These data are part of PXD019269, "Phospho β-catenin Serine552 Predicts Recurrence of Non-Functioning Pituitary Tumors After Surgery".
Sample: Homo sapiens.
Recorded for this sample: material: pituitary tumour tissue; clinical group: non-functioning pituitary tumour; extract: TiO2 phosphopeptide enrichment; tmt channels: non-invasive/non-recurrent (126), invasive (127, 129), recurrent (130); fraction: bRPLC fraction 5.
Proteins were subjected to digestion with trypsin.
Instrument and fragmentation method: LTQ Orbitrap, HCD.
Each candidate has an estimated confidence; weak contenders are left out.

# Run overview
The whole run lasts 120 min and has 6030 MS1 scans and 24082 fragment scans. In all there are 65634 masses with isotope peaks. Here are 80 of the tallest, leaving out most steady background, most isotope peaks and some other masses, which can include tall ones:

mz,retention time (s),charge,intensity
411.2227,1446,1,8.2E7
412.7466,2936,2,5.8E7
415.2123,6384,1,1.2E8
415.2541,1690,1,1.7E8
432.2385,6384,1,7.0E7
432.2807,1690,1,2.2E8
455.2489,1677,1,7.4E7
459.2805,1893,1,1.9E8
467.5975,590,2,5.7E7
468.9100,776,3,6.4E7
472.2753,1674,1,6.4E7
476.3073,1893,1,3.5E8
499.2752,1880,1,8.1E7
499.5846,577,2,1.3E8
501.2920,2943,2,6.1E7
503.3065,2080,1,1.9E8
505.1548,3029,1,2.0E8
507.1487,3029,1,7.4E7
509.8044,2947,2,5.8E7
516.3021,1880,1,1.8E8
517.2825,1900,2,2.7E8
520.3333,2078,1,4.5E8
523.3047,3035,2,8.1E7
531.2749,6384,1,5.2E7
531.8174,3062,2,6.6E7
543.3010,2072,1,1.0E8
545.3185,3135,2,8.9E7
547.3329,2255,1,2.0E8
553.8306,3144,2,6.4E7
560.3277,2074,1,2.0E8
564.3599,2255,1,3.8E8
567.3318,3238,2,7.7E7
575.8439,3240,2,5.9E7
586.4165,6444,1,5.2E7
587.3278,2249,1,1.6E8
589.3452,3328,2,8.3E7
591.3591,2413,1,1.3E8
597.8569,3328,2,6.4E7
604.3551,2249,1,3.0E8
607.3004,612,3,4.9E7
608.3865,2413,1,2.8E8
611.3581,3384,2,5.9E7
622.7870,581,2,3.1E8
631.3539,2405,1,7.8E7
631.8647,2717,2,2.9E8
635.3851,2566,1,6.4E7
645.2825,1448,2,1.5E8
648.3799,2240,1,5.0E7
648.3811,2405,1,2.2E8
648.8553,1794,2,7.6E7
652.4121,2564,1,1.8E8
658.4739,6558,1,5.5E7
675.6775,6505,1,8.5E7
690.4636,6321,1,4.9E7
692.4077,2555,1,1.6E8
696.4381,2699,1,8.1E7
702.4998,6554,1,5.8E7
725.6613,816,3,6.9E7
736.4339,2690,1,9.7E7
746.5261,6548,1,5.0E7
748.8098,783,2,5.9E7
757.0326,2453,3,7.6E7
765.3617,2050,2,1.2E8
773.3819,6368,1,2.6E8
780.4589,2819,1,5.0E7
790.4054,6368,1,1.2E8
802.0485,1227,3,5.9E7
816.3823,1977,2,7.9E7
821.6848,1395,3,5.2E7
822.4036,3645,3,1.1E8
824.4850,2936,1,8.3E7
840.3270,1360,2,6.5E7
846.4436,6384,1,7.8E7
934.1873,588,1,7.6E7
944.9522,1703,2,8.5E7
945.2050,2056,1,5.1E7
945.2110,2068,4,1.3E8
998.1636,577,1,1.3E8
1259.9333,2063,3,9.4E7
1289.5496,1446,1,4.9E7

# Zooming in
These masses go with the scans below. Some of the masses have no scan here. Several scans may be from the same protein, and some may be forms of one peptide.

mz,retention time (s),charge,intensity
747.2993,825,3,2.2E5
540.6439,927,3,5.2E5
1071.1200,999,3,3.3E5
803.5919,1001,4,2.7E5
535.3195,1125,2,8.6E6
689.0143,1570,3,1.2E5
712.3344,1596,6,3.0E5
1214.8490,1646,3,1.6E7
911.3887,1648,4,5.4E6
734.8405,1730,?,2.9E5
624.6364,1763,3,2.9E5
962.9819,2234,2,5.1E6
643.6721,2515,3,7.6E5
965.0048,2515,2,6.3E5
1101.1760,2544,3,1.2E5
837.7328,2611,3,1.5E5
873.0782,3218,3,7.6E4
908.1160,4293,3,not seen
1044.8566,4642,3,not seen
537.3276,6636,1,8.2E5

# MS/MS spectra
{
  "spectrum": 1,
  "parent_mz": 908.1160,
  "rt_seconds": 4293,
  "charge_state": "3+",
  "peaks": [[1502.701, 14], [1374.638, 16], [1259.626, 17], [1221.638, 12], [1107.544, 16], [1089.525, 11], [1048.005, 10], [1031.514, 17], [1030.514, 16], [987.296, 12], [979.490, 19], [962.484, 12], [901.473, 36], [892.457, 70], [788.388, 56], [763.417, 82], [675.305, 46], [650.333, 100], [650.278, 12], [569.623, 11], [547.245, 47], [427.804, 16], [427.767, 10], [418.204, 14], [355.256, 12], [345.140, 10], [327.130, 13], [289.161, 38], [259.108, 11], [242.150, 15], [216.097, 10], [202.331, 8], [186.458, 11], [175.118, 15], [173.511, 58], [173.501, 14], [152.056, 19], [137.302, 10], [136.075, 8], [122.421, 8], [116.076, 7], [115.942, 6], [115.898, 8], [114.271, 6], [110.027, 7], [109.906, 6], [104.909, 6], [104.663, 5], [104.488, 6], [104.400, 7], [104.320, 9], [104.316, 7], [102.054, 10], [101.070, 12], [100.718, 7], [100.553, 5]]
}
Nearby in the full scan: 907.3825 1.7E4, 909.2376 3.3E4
Assignments: 175.12 is y1 +R, 289.16 is y2 +N, 418.20 is y3 +E, 547.25 is y4 +E, 675.31 is y5 +Q, 788.39 is y6 +L, 901.47 is y7 +L, 1030.51 is y8 +E, 1259.63 is y10 +TQ, 1374.64 is y11 +D, 1502.70 is y12 +Q, 650.33 is b4, 763.42 is b5 +L, 892.46 is b6 +E, 979.49 is b7 +S, 1107.54 is b8 +Q, 216.10 is int SQ, 242.15 is int QL, 327.13 is int ESQ-H2O, 345.14 is int ESQ, 101.07 is imm. Q, 102.05 is imm. E, 1031.51 is y8 isotope
Match: (+229.16)-DFSALESQLQDTQELLQEENR, near certain
Protein: Myosin-9 (MYH9, P35579)

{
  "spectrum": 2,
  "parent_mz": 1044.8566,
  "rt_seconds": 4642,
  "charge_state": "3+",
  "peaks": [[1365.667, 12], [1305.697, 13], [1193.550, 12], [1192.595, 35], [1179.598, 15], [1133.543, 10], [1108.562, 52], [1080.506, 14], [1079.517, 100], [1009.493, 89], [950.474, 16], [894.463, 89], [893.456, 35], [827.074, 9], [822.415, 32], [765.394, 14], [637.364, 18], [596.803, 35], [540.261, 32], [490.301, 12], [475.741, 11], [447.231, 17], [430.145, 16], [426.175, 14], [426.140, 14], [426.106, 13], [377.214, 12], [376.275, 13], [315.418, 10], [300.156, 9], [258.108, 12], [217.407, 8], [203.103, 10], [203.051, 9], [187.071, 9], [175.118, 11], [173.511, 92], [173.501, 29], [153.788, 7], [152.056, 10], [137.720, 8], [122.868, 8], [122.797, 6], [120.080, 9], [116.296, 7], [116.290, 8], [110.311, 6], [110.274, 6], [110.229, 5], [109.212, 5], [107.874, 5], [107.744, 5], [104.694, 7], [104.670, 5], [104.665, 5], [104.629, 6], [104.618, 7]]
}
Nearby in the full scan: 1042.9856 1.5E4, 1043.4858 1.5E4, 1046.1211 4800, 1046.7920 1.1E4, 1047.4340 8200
Assignments: 175.12 is y1 +R, 377.21 is y3 +TT, 490.30 is y4 +L, 637.36 is y5 +F, 894.46 is y7 +QE, 1009.49 is y8 +N(+0.98), 1108.56 is y9 +V, 1179.60 is y10 +A, 1365.67 is y12 +AD, 765.39 is b5, 822.42 is b6 +G, 893.46 is b7 +A, 950.47 is b8 +G, 1079.52 is b9 +E, 1192.60 is b10 +L, 1305.70 is b11 +L, 187.07 is int GE, 203.10 is int TT, 258.11 is int QE, 300.16 is int GEL, 120.08 is imm. F
Match: (+229.16)-TPSSYGAGELLDFSLADAVN(+0.98)QEFLTTR, near certain
Protein: Desmin (DES, P17661)

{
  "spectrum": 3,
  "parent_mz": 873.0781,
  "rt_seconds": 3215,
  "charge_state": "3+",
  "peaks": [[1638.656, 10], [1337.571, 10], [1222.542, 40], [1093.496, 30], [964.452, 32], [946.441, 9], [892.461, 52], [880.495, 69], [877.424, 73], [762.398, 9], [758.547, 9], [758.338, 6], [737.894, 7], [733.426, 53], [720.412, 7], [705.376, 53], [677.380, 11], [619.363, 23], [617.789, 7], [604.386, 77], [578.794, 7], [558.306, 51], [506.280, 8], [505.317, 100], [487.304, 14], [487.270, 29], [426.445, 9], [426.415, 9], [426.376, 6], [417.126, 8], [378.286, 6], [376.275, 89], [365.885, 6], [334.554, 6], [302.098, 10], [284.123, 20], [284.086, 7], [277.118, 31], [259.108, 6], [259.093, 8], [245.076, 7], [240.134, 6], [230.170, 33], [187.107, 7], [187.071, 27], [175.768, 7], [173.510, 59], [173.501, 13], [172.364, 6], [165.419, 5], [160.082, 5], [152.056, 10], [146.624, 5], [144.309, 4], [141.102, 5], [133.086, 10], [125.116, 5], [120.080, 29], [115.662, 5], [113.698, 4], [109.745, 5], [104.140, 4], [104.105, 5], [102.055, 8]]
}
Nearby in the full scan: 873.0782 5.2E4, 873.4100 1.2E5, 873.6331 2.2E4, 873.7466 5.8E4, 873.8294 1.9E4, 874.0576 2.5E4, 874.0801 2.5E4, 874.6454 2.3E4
Assignments: 376.28 is y1 +K(+229.16), 505.32 is y2 +E, 604.39 is y3 +V, 733.43 is y4 +E, 880.50 is y5 +F, 487.27 is b3 +(+229.16)-GAE, 558.31 is b4 +A, 705.38 is b5 +F, 762.40 is b6 +G, 877.42 is b7 +D, 964.45 is b8 +S, 1093.50 is b9 +E, 1222.54 is b10 +E, 1337.57 is b11 +D, 1638.66 is b14 +GED, 487.30 is y2-H2O, 946.44 is b8-H2O, 677.38 is a5, 187.07 is int GE, 245.08 is int ED, 259.09 is int EE, 259.11 is int FE-H2O, 277.12 is int FE, 284.09 is int EDG-H2O, 302.10 is int EDG, 417.13 is int DGED, 102.06 is imm. E, 120.08 is imm. F, 230.17 is intact tag
Match: (+229.16)-GAEAFGDSEEDGEDVFEVEK(+229.16), near certain
Protein: M-phase phosphoprotein 8 (MPHOSPH8, Q99549)

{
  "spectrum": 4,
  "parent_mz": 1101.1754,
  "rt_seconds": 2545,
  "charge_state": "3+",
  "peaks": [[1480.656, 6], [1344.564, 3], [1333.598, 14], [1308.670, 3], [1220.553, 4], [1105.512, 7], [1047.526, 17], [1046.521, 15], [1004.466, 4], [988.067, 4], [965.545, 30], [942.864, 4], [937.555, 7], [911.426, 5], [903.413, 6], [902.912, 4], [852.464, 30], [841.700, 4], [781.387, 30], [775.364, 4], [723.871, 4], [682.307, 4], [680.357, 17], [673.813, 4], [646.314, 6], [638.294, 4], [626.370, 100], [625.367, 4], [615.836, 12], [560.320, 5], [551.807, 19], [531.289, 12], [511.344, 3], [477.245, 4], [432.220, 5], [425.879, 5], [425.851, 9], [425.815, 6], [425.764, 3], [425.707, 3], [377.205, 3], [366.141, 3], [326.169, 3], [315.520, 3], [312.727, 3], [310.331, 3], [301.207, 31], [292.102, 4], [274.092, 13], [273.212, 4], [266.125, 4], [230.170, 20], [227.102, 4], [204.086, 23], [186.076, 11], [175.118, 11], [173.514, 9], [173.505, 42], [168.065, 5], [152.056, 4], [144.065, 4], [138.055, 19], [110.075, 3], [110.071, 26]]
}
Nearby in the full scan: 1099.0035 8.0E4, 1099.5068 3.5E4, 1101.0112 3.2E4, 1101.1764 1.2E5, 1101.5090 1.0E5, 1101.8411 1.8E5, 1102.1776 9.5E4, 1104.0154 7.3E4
Assignments: 175.12 is y1 +R, 432.22 is y3 +QE, 531.29 is y4 +V, 646.31 is y5 +D, 775.36 is y6 +E, 903.41 is y7 +Q, 1004.47 is y8 +T, 1105.51 is y9 +T, 1333.60 is y11 +NN, 1480.66 is y12 +F, 301.21 is b1 +(+229.16)-A, 511.34 is b3 +PL, 626.37 is b4 +D, 852.46 is b6 +PE, 965.55 is b7 +L, 551.81 is b8²⁺ +H, 615.84 is b9²⁺ +Q, 680.36 is b10²⁺ +E, 723.87 is b11²⁺ +S, 781.39 is b12²⁺ +D, 911.43 is b14²⁺ +ME, 902.91 is b14-NH3²⁺, 273.21 is a1, 937.56 is a7, 227.10 is int PE, 266.13 is int HQ, 326.17 is int PLD, 477.25 is int PELH, 110.07 is imm. H, 230.17 is intact tag
Match: (+229.16)-APLDPELHQESDMEFNNTTQEDVQER, near certain
Protein: Golgin subfamily B member 1 (GOLGB1, Q14789)

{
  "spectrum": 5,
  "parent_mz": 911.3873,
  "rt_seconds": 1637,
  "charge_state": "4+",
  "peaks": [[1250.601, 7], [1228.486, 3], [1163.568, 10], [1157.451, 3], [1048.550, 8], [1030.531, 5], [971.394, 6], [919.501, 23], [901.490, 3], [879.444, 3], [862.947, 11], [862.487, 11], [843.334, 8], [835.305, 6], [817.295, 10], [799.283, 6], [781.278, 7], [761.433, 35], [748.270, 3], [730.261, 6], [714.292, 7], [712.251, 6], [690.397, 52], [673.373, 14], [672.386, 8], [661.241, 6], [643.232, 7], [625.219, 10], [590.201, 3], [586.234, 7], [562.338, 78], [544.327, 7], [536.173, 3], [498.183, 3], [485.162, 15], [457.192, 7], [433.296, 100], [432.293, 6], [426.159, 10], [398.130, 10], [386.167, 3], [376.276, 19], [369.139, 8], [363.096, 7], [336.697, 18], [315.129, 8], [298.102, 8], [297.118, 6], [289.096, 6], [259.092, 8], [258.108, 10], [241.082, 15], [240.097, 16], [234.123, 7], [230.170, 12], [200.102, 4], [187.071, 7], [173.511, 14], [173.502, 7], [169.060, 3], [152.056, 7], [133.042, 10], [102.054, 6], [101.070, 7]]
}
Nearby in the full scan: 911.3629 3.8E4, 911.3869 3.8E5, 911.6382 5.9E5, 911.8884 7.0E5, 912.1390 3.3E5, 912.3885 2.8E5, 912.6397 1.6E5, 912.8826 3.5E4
Assignments: 376.28 is y1 +K(+229.16), 433.30 is y2 +G, 562.34 is y3 +E, 690.40 is y4 +Q, 761.43 is y5 +A, 862.49 is y6 +T, 919.50 is y7 +G, 1048.55 is y8 +E, 1163.57 is y9 +D, 1250.60 is y10 +S, 187.07 is b2 +EG, 590.20 is b7, 661.24 is b8 +A, 748.27 is b9 +S, 835.31 is b10 +S, 544.33 is y3-H2O, 672.39 is y4-H2O, 673.37 is y4-NH3, 336.70 is y4-H2O²⁺, 901.49 is y7-H2O, 1030.53 is y8-H2O, 169.06 is b2-H2O, 398.13 is b5-H2O, 485.16 is b6-H2O, 643.23 is b8-H2O, 730.26 is b9-H2O, 817.30 is b10-H2O, 102.05 is a1, 200.10 is int AQ, 240.10 is int EQ-H2O, 241.08 is int EE-H2O, 258.11 is int EQ, 259.09 is int EE, 289.10 is int GAC(+57.02), 297.12 is int EQG-H2O, 315.13 is int EQG, 363.10 is int C(+57.02)SD, 386.17 is int QEQ, 457.19 is int PTEE, 586.23 is int PTEEE, 714.29 is int PTEEEQ, 101.07 is imm. Q, 133.04 is imm. C(cam), 230.17 is intact tag
Match: EGGGDSSASSPTEEEQEQGEIGAC(+57.02)SDEGTAQEGK(+229.16), very likely
Protein: MARCKS-related protein (MARCKSL1, P49006)

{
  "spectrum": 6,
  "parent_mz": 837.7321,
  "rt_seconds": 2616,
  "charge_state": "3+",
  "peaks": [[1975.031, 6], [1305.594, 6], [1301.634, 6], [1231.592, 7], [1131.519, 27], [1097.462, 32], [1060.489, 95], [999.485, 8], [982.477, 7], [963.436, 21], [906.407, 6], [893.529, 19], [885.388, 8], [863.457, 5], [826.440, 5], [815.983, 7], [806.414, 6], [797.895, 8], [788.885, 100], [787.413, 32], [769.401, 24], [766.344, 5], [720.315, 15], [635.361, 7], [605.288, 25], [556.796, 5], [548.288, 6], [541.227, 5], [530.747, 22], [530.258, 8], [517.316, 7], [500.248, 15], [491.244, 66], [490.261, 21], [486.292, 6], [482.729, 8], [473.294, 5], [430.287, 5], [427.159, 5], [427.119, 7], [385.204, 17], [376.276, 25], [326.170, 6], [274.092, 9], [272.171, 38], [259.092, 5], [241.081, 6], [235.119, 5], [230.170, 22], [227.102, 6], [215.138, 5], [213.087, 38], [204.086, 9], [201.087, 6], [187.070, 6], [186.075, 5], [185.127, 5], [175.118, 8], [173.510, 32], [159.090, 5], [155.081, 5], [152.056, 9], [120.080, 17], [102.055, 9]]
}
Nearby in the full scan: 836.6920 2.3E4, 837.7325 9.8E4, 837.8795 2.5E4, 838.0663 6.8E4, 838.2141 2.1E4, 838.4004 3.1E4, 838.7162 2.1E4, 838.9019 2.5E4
Assignments: 175.12 is y1 +R, 490.26 is y4 +EVS, 605.29 is y5 +D, 720.32 is y6 +D, 906.41 is y8 +SV, 963.44 is y9 +G, 1060.49 is y10 +P, 530.75 is y10²⁺, 1131.52 is y11 +A, 1301.63 is y13 +AV, 430.29 is b2 +(+229.16)-SI, 517.32 is b3 +S, 885.39 is b6 +S(+79.97)SN, 1097.46 is b8 +PD, 787.41 is b6-H3PO4, 999.49 is b8-H3PO4, 326.17 is int PDL, 102.06 is imm. E, 230.17 is intact tag
Match: (+229.16)-SISS(+79.97)SNPDLAVAPGSVDDEVSR, toss-up / (+229.16)-SISSS(+79.97)NPDLAVAPGSVDDEVSR, toss-up
Protein: Dedicator of cytokinesis protein 6 (DOCK6, Q96HP0)

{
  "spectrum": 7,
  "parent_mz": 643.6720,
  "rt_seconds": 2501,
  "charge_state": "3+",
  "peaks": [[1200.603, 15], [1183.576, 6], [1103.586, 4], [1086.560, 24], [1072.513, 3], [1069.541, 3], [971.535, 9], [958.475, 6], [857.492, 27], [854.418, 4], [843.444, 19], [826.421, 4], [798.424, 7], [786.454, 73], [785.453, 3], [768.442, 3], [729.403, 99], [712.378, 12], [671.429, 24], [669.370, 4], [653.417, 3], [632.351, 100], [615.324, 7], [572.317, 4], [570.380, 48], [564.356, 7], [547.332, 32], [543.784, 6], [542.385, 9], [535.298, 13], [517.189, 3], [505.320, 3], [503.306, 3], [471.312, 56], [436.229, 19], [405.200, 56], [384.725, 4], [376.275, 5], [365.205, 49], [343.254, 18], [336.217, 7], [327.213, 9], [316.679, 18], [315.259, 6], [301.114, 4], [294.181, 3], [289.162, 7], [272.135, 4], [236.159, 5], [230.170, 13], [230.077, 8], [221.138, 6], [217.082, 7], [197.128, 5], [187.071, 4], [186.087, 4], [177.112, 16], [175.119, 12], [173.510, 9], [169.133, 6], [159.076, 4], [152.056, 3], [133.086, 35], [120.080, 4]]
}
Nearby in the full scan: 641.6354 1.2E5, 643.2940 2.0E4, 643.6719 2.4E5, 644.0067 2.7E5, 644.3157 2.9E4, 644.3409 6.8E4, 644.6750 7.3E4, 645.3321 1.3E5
Assignments: 175.12 is y1 +R, 289.16 is y2 +N, 436.23 is y3 +F, 535.30 is y4 +V, 632.35 is y5 +P, 316.68 is y5²⁺, 729.40 is y6 +P, 365.21 is y6²⁺, 843.44 is y7 +N, 958.48 is y8 +D, 1072.51 is y9 +N, 343.25 is b1 +(+229.16)-I, 471.31 is b2 +Q, 570.38 is b3 +V, 671.43 is b4 +T, 786.45 is b5 +D, 857.49 is b6 +A, 971.54 is b7 +N, 1086.56 is b8 +D, 1200.60 is b9 +N, 272.14 is y2-NH3, 615.32 is y5-NH3, 712.38 is y6-NH3, 826.42 is y7-NH3, 653.42 is b4-H2O, 768.44 is b5-H2O, 1069.54 is b8-NH3, 1183.58 is b9-NH3, 315.26 is a1, 542.39 is a3, 159.08 is int DA-CO, 169.13 is int PV-CO, 186.09 is int AN, 187.07 is int DA, 197.13 is int PV, 217.08 is int TD, 230.08 is int ND, 294.18 is int PPV, 301.11 is int DAN, 120.08 is imm. F, 230.17 is intact tag
Match: (+229.16)-IQVTDANDNPPVFNR, near certain
Protein: Protocadherin gamma-B5 (PCDHGB5, Q9Y5G0)

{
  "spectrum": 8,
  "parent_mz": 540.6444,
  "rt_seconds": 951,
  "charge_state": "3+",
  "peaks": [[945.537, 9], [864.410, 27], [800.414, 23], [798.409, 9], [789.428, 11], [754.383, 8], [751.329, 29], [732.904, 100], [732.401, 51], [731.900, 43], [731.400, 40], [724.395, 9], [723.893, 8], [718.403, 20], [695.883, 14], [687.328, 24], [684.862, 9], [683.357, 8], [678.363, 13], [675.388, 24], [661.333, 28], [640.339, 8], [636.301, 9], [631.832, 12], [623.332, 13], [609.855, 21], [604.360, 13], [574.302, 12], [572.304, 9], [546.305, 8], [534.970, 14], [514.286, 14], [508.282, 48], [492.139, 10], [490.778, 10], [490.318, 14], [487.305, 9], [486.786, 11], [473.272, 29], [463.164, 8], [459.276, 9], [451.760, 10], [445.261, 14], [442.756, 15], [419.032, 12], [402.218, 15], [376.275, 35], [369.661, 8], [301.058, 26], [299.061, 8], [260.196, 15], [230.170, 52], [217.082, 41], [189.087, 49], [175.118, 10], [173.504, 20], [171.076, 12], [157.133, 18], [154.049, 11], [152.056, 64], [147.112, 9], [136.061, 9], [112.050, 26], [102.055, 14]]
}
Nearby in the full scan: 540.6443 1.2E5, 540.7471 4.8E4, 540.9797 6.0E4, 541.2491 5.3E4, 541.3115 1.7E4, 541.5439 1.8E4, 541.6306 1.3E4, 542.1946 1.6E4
Assignments: none made
Match: unassigned

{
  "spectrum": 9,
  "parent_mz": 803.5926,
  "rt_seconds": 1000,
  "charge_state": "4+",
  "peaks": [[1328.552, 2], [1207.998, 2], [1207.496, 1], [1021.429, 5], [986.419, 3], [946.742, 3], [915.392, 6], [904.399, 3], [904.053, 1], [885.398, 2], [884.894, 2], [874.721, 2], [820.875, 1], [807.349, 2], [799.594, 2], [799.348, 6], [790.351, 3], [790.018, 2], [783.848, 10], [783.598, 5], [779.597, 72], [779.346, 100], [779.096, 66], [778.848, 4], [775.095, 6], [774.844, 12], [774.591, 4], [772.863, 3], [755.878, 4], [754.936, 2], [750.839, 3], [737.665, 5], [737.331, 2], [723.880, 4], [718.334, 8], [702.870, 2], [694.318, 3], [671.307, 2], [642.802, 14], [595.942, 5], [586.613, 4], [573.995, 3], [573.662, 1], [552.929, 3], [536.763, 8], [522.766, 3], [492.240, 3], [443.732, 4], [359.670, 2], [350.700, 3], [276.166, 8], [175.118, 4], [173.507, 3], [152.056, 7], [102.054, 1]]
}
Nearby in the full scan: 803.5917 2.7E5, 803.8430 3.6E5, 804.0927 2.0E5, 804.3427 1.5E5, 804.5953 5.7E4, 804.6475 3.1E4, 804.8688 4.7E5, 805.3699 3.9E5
Assignments: 175.12 is y1 +R, 276.17 is y2 +T, 492.24 is y4 +SE, 718.33 is y6 +PE, 359.67 is y6²⁺, 904.40 is y8 +GE, 350.70 is b5²⁺, 443.73 is b7²⁺ +GE, 536.76 is b9²⁺ +GE, 642.80 is b11²⁺ +PD, 750.84 is b13²⁺ +SE, 552.93 is b14³⁺ +R, 595.94 is b15³⁺ +E, 671.31 is b17³⁺ +PE, 1328.55 is y12-H3PO4, 807.35 is y14-H3PO4²⁺, 915.39 is y16-H3PO4²⁺, 1021.43 is y18-H3PO4²⁺, 1207.50 is y22-H3PO4²⁺, 884.89 is b15-NH3²⁺, 779.10 is precursor-H3PO4⁴⁺, 102.05 is imm. E, 779.35 is precursor-H3PO4⁴⁺ isotope, 779.60 is precursor-H3PO4⁴⁺ 2nd isotope, 885.40 is b15-NH3²⁺ isotope, 1208.00 is y22-H3PO4²⁺ isotope
Match: (+229.16)-GGRAEGEGEPDSEREPES(+79.97)EGEPESETR, very likely
Protein: Transcription elongation factor A protein-like 2 (TCEAL2, Q9H3H9)

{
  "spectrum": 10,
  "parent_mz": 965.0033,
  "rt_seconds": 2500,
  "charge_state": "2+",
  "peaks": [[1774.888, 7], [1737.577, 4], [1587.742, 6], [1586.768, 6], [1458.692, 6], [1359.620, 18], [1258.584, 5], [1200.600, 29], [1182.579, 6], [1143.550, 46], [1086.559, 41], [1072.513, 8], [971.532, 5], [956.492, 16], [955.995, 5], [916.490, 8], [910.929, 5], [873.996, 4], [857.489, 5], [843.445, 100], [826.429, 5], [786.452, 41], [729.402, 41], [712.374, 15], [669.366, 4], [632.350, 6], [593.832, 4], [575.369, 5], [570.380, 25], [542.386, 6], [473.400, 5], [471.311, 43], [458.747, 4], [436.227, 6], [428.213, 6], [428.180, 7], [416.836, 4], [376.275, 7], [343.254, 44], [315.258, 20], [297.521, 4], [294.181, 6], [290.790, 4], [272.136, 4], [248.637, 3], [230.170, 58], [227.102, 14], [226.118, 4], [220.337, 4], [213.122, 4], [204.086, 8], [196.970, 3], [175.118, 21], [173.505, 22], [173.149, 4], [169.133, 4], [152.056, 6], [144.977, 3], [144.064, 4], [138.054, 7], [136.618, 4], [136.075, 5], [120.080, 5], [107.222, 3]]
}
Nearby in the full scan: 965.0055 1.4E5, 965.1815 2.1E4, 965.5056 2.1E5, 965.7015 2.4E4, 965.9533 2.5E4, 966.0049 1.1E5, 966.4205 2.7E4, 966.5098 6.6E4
The same neutral mass as scan 7, at another charge and at about the same time. The peaks in common include that scan's b8, b9, y1, y3, y5, y6, y7 and y9.
Assignments: 175.12 is y1 +R, 436.23 is y3 +FN, 632.35 is y5 +PV, 729.40 is y6 +P, 843.45 is y7 +N, 1072.51 is y9 +ND, 1143.55 is y10 +A, 1258.58 is y11 +D, 1359.62 is y12 +T, 1458.69 is y13 +V, 343.25 is b1 +(+229.16)-I, 471.31 is b2 +Q, 570.38 is b3 +V, 786.45 is b5 +TD, 857.49 is b6 +A, 971.53 is b7 +N, 1086.56 is b8 +D, 1200.60 is b9 +N, 272.14 is y2-NH3, 712.37 is y6-NH3, 315.26 is a1, 542.39 is a3, 956.00 is precursor-H2O²⁺, 956.49 is precursor-NH3²⁺, 294.18 is int PPV, 120.08 is imm. F, 230.17 is intact tag
Match: (+229.16)-IQVTDANDNPPVFNR, near certain
Protein: Protocadherin gamma-B5 (PCDHGB5, Q9Y5G0)

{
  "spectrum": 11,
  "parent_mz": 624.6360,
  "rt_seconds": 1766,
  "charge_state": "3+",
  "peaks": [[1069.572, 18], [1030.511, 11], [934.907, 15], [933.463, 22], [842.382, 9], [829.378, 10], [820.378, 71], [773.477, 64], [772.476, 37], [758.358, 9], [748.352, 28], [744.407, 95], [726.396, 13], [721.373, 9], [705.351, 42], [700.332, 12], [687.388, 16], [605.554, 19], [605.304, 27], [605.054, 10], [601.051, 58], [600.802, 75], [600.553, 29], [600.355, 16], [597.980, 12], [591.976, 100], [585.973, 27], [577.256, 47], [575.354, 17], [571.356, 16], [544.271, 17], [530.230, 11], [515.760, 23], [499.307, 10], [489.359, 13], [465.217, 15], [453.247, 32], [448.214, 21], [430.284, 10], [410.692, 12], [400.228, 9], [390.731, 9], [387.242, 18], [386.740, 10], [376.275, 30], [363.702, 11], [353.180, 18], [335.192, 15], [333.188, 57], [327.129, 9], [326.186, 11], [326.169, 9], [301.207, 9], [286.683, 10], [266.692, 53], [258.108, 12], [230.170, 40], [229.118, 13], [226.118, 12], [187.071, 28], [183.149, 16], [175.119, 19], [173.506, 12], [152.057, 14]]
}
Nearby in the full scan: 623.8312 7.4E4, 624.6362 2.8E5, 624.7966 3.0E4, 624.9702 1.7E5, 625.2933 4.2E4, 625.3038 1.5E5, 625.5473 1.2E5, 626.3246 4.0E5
Assignments: none made
Match: no reliable match

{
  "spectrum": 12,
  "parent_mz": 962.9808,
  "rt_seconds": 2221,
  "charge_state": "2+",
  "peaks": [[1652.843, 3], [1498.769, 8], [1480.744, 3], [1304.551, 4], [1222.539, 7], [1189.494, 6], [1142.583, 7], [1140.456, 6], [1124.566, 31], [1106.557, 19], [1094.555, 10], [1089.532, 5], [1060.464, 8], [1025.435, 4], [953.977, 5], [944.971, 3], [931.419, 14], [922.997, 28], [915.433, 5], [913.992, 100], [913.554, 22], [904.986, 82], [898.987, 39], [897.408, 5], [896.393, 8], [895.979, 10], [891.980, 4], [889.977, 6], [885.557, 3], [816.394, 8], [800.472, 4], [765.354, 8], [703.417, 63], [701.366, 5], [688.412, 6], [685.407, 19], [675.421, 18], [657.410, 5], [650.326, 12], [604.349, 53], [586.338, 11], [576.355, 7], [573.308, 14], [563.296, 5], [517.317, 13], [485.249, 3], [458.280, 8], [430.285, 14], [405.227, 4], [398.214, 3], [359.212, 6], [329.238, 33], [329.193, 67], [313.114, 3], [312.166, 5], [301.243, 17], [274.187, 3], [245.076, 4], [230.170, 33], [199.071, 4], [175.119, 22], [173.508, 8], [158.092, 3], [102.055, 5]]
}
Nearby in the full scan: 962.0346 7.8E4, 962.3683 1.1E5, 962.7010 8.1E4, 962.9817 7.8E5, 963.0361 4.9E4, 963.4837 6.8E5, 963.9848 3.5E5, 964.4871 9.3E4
Assignments: 175.12 is y1 +R, 329.19 is y3 +PG, 1222.54 is y12, 329.24 is b1 +(+229.16)-V, 430.29 is b2 +T, 517.32 is b3 +S, 604.35 is b4 +S, 703.42 is b5 +V, 800.47 is b6 +P, 913.55 is b7 +L, 158.09 is y1-NH3, 312.17 is y3-NH3, 398.21 is y4-H3PO4, 485.25 is y5-H3PO4, 1124.57 is y12-H3PO4, 586.34 is b4-H2O, 685.41 is b5-H2O, 301.24 is a1, 576.36 is a4, 675.42 is a5, 885.56 is a7, 913.99 is precursor-H3PO4²⁺, 953.98 is precursor-H2O²⁺, 230.17 is intact tag
Match: (+229.16)-VTSSVPLPSGSTSS(+79.97)PGR, very likely
Protein: Sorting nexin-17 (SNX17, Q15036)

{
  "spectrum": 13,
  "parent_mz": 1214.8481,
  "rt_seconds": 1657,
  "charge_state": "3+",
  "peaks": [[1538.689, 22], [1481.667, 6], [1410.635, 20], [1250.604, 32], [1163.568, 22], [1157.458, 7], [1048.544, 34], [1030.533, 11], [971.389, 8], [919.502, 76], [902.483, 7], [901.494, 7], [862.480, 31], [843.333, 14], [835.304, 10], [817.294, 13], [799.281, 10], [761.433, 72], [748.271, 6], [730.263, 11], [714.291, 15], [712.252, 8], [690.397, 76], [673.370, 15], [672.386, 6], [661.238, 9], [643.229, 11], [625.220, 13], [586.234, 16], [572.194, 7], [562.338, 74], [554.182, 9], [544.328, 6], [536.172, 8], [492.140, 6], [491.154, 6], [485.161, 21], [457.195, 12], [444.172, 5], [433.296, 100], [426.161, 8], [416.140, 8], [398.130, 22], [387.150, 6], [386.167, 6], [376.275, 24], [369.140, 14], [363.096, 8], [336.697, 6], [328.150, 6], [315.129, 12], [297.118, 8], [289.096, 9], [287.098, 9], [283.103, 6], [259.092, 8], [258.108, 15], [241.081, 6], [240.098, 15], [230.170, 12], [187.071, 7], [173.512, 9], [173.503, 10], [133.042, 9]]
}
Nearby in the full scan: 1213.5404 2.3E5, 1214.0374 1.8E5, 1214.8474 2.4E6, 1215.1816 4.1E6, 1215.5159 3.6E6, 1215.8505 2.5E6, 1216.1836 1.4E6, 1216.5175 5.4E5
Same neutral mass as scan 5, in a different charge state and at about the same time. The peaks in common include scan 5's y3, y4, y5, y6, y7, y8, y9 and y10.
Assignments: 376.28 is y1 +K(+229.16), 433.30 is y2 +G, 562.34 is y3 +E, 690.40 is y4 +Q, 761.43 is y5 +A, 862.48 is y6 +T, 919.50 is y7 +G, 1048.54 is y8 +E, 1163.57 is y9 +D, 1250.60 is y10 +S, 1410.64 is y11 +C(+57.02), 1481.67 is y12 +A, 1538.69 is y13 +G, 187.07 is b2 +EG, 416.14 is b5 +GGD, 661.24 is b8 +SSA, 748.27 is b9 +S, 835.30 is b10 +S, 544.33 is y3-H2O, 672.39 is y4-H2O, 673.37 is y4-NH3, 336.70 is y4-H2O²⁺, 901.49 is y7-H2O, 902.48 is y7-NH3, 1030.53 is y8-H2O, 283.10 is b4-H2O, 398.13 is b5-H2O, 485.16 is b6-H2O, 572.19 is b7-H2O, 643.23 is b8-H2O, 730.26 is b9-H2O, 817.29 is b10-H2O, 240.10 is int EQ-H2O, 241.08 is int EE-H2O, 258.11 is int EQ, 259.09 is int EE, 287.10 is int GGGD, 289.10 is int GAC(+57.02), 297.12 is int EQG-H2O, 315.13 is int EQG, 328.15 is int PTE, 363.10 is int C(+57.02)SD, 369.14 is int EEQ-H2O, 386.17 is int QEQ, 387.15 is int EEQ, 444.17 is int EQGE, 457.20 is int PTEE, 492.14 is int C(+57.02)SDE, 586.23 is int PTEEE, 714.29 is int PTEEEQ, 133.04 is imm. C(cam), 230.17 is intact tag
Match: EGGGDSSASSPTEEEQEQGEIGAC(+57.02)SDEGTAQEGK(+229.16), near certain
Protein: MARCKS-related protein (MARCKSL1, P49006)

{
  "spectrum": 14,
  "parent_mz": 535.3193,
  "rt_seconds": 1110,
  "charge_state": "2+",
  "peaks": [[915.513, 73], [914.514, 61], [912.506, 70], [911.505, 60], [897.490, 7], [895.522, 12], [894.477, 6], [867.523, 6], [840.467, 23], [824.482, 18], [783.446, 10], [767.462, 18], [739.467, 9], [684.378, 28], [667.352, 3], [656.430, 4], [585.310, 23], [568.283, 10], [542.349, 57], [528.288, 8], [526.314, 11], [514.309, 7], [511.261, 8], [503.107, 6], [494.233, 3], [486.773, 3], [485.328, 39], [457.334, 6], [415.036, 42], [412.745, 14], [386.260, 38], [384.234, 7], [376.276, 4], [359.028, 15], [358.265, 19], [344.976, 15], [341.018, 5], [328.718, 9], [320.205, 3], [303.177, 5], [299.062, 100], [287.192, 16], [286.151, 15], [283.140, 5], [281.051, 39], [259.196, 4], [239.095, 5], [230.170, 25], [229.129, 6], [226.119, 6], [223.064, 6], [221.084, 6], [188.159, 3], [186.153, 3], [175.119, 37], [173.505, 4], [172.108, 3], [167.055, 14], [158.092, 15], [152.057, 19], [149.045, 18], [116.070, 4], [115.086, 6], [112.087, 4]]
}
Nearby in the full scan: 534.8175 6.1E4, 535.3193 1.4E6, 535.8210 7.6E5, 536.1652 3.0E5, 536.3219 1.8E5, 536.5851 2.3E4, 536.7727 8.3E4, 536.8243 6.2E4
Assignments: 175.12 is y1 +R, 303.18 is y3 +GA, 528.29 is y5 +PQ, 585.31 is y6 +G, 684.38 is y7 +V, 783.45 is y8 +V, 287.19 is b1 +(+229.16)-G, 386.26 is b2 +V, 485.33 is b3 +V, 542.35 is b4 +G, 767.46 is b6 +PQ, 824.48 is b7 +G, 895.52 is b8 +A, 158.09 is y1-NH3, 229.13 is y2-NH3, 286.15 is y3-NH3, 511.26 is y5-NH3, 568.28 is y6-NH3, 667.35 is y7-NH3, 259.20 is a1, 358.27 is a2, 457.33 is a3, 739.47 is a6, 867.52 is a8, 526.31 is precursor-H2O²⁺, 283.14 is int GPQ, 112.09 is imm. R-NH3, 230.17 is intact tag
Match: (+229.16)-GVVGPQGAR, near certain
Protein: Collagen alpha-2(I) chain (COL1A2, P08123)

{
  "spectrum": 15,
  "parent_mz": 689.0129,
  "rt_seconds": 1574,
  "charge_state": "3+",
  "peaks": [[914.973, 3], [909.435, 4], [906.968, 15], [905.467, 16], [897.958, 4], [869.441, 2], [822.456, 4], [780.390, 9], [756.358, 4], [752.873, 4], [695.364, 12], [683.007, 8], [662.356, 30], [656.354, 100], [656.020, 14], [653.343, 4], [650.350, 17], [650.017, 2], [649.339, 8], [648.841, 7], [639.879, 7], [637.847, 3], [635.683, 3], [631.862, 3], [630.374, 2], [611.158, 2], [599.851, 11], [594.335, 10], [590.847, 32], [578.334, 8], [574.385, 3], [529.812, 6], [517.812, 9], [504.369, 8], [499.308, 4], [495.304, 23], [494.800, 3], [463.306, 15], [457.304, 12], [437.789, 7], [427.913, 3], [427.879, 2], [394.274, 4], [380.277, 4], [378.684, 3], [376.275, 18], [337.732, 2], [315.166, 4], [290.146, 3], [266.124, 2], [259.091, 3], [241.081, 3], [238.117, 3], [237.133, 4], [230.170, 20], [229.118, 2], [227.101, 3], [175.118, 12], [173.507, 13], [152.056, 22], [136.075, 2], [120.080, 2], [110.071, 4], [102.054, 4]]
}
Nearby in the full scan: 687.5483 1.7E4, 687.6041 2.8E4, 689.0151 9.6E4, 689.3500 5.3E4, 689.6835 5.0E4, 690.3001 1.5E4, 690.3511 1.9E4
Assignments: 376.28 is y1 +K(+229.16), 463.31 is y2 +S, 578.33 is y3 +D, 780.39 is y5 +SD, 909.44 is y6 +E, 337.73 is b2²⁺ +(+229.16)-K(+229.16)S, 394.27 is b3²⁺ +L, 437.79 is b4²⁺ +S, 495.30 is b5²⁺ +D, 529.81 is b6-H3PO4²⁺, 594.34 is b7-H3PO4²⁺, 637.85 is b8-H3PO4²⁺, 695.36 is b9-H3PO4²⁺, 752.87 is b10-H3PO4²⁺, 656.35 is precursor-H3PO4³⁺, 683.01 is precursor-H2O³⁺, 102.05 is imm. E, 230.17 is intact tag
Match: (+229.16)-K(+229.16)SLSDS(+79.97)ESDDSK(+229.16), near certain
Protein: Chromobox protein homolog 3 (CBX3, Q13185)

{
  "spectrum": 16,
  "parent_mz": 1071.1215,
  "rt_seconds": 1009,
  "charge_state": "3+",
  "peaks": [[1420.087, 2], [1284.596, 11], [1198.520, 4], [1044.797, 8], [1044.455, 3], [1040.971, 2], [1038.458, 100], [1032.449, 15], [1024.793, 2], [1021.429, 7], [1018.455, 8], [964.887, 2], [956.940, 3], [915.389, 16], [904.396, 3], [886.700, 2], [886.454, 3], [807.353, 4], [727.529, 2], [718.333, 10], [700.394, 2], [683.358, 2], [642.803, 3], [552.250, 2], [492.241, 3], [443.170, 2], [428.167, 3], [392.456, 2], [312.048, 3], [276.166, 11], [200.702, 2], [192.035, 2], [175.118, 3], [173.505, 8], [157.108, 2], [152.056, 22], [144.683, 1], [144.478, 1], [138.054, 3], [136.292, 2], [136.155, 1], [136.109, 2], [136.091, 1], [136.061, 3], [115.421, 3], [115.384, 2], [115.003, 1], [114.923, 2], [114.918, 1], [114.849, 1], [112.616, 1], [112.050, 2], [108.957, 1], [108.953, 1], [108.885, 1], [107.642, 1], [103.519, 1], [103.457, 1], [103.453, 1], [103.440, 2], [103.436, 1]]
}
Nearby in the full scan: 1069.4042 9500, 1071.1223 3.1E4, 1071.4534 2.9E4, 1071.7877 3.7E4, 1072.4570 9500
The same neutral mass as scan 9, in a different charge state and at about the same time. Shared peaks include scan 9's b11²⁺, y1, y2, y4, y6 and y8.
Assignments: 175.12 is y1 +R, 276.17 is y2 +T, 492.24 is y4 +SE, 718.33 is y6 +PE, 904.40 is y8 +GE, 700.39 is b5, 886.45 is b7 +GE, 1284.60 is b11, 642.80 is b11²⁺, 157.11 is y1-H2O, 807.35 is y14-H3PO4²⁺, 915.39 is y16-H3PO4²⁺, 1021.43 is y18-H3PO4²⁺, 683.36 is b5-NH3, 1040.97 is b18-H3PO4²⁺, 1198.52 is b21-H3PO4²⁺, 1038.46 is precursor-H3PO4³⁺
Match: (+229.16)-GGRAEGEGEPDSEREPES(+79.97)EGEPESETR, likely / (+229.16)-GGRAEGEGEPDS(+79.97)EREPESEGEPESETR, long shot
Protein: Transcription elongation factor A protein-like 2 (TCEAL2, Q9H3H9)

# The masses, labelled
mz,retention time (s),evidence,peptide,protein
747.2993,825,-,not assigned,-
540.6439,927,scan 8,not assigned,-
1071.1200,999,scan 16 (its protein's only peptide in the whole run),(+229.16)-GGRAEGEGEPDSEREPES(+79.97)EGEPESETR (site uncertain),TCEAL2 (rests on one peptide)
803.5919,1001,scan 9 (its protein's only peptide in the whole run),(+229.16)-GGRAEGEGEPDSEREPES(+79.97)EGEPESETR,TCEAL2 (rests on one peptide)
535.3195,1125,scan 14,(+229.16)-GVVGPQGAR,COL1A2
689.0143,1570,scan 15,(+229.16)-K(+229.16)SLSDS(+79.97)ESDDSK(+229.16),CBX3
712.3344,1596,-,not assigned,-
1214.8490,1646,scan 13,EGGGDSSASSPTEEEQEQGEIGAC(+57.02)SDEGTAQEGK(+229.16),MARCKSL1
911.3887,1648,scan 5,EGGGDSSASSPTEEEQEQGEIGAC(+57.02)SDEGTAQEGK(+229.16),MARCKSL1
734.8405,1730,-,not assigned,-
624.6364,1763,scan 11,not assigned,-
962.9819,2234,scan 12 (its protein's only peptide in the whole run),(+229.16)-VTSSVPLPSGSTSS(+79.97)PGR,SNX17 (rests on one peptide)
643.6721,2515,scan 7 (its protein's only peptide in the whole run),(+229.16)-IQVTDANDNPPVFNR,PCDHGB5 (rests on one peptide)
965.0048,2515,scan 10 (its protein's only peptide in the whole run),(+229.16)-IQVTDANDNPPVFNR,PCDHGB5 (rests on one peptide)
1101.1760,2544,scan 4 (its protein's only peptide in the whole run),(+229.16)-APLDPELHQESDMEFNNTTQEDVQER,GOLGB1 (rests on one peptide)
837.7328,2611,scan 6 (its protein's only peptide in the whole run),(+229.16)-SISS(+79.97)SNPDLAVAPGSVDDEVSR (site uncertain),DOCK6 (rests on one peptide)
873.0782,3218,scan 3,(+229.16)-GAEAFGDSEEDGEDVFEVEK(+229.16),MPHOSPH8
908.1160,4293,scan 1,(+229.16)-DFSALESQLQDTQELLQEENR,MYH9
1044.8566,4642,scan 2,(+229.16)-TPSSYGAGELLDFSLADAVN(+0.98)QEFLTTR,DES
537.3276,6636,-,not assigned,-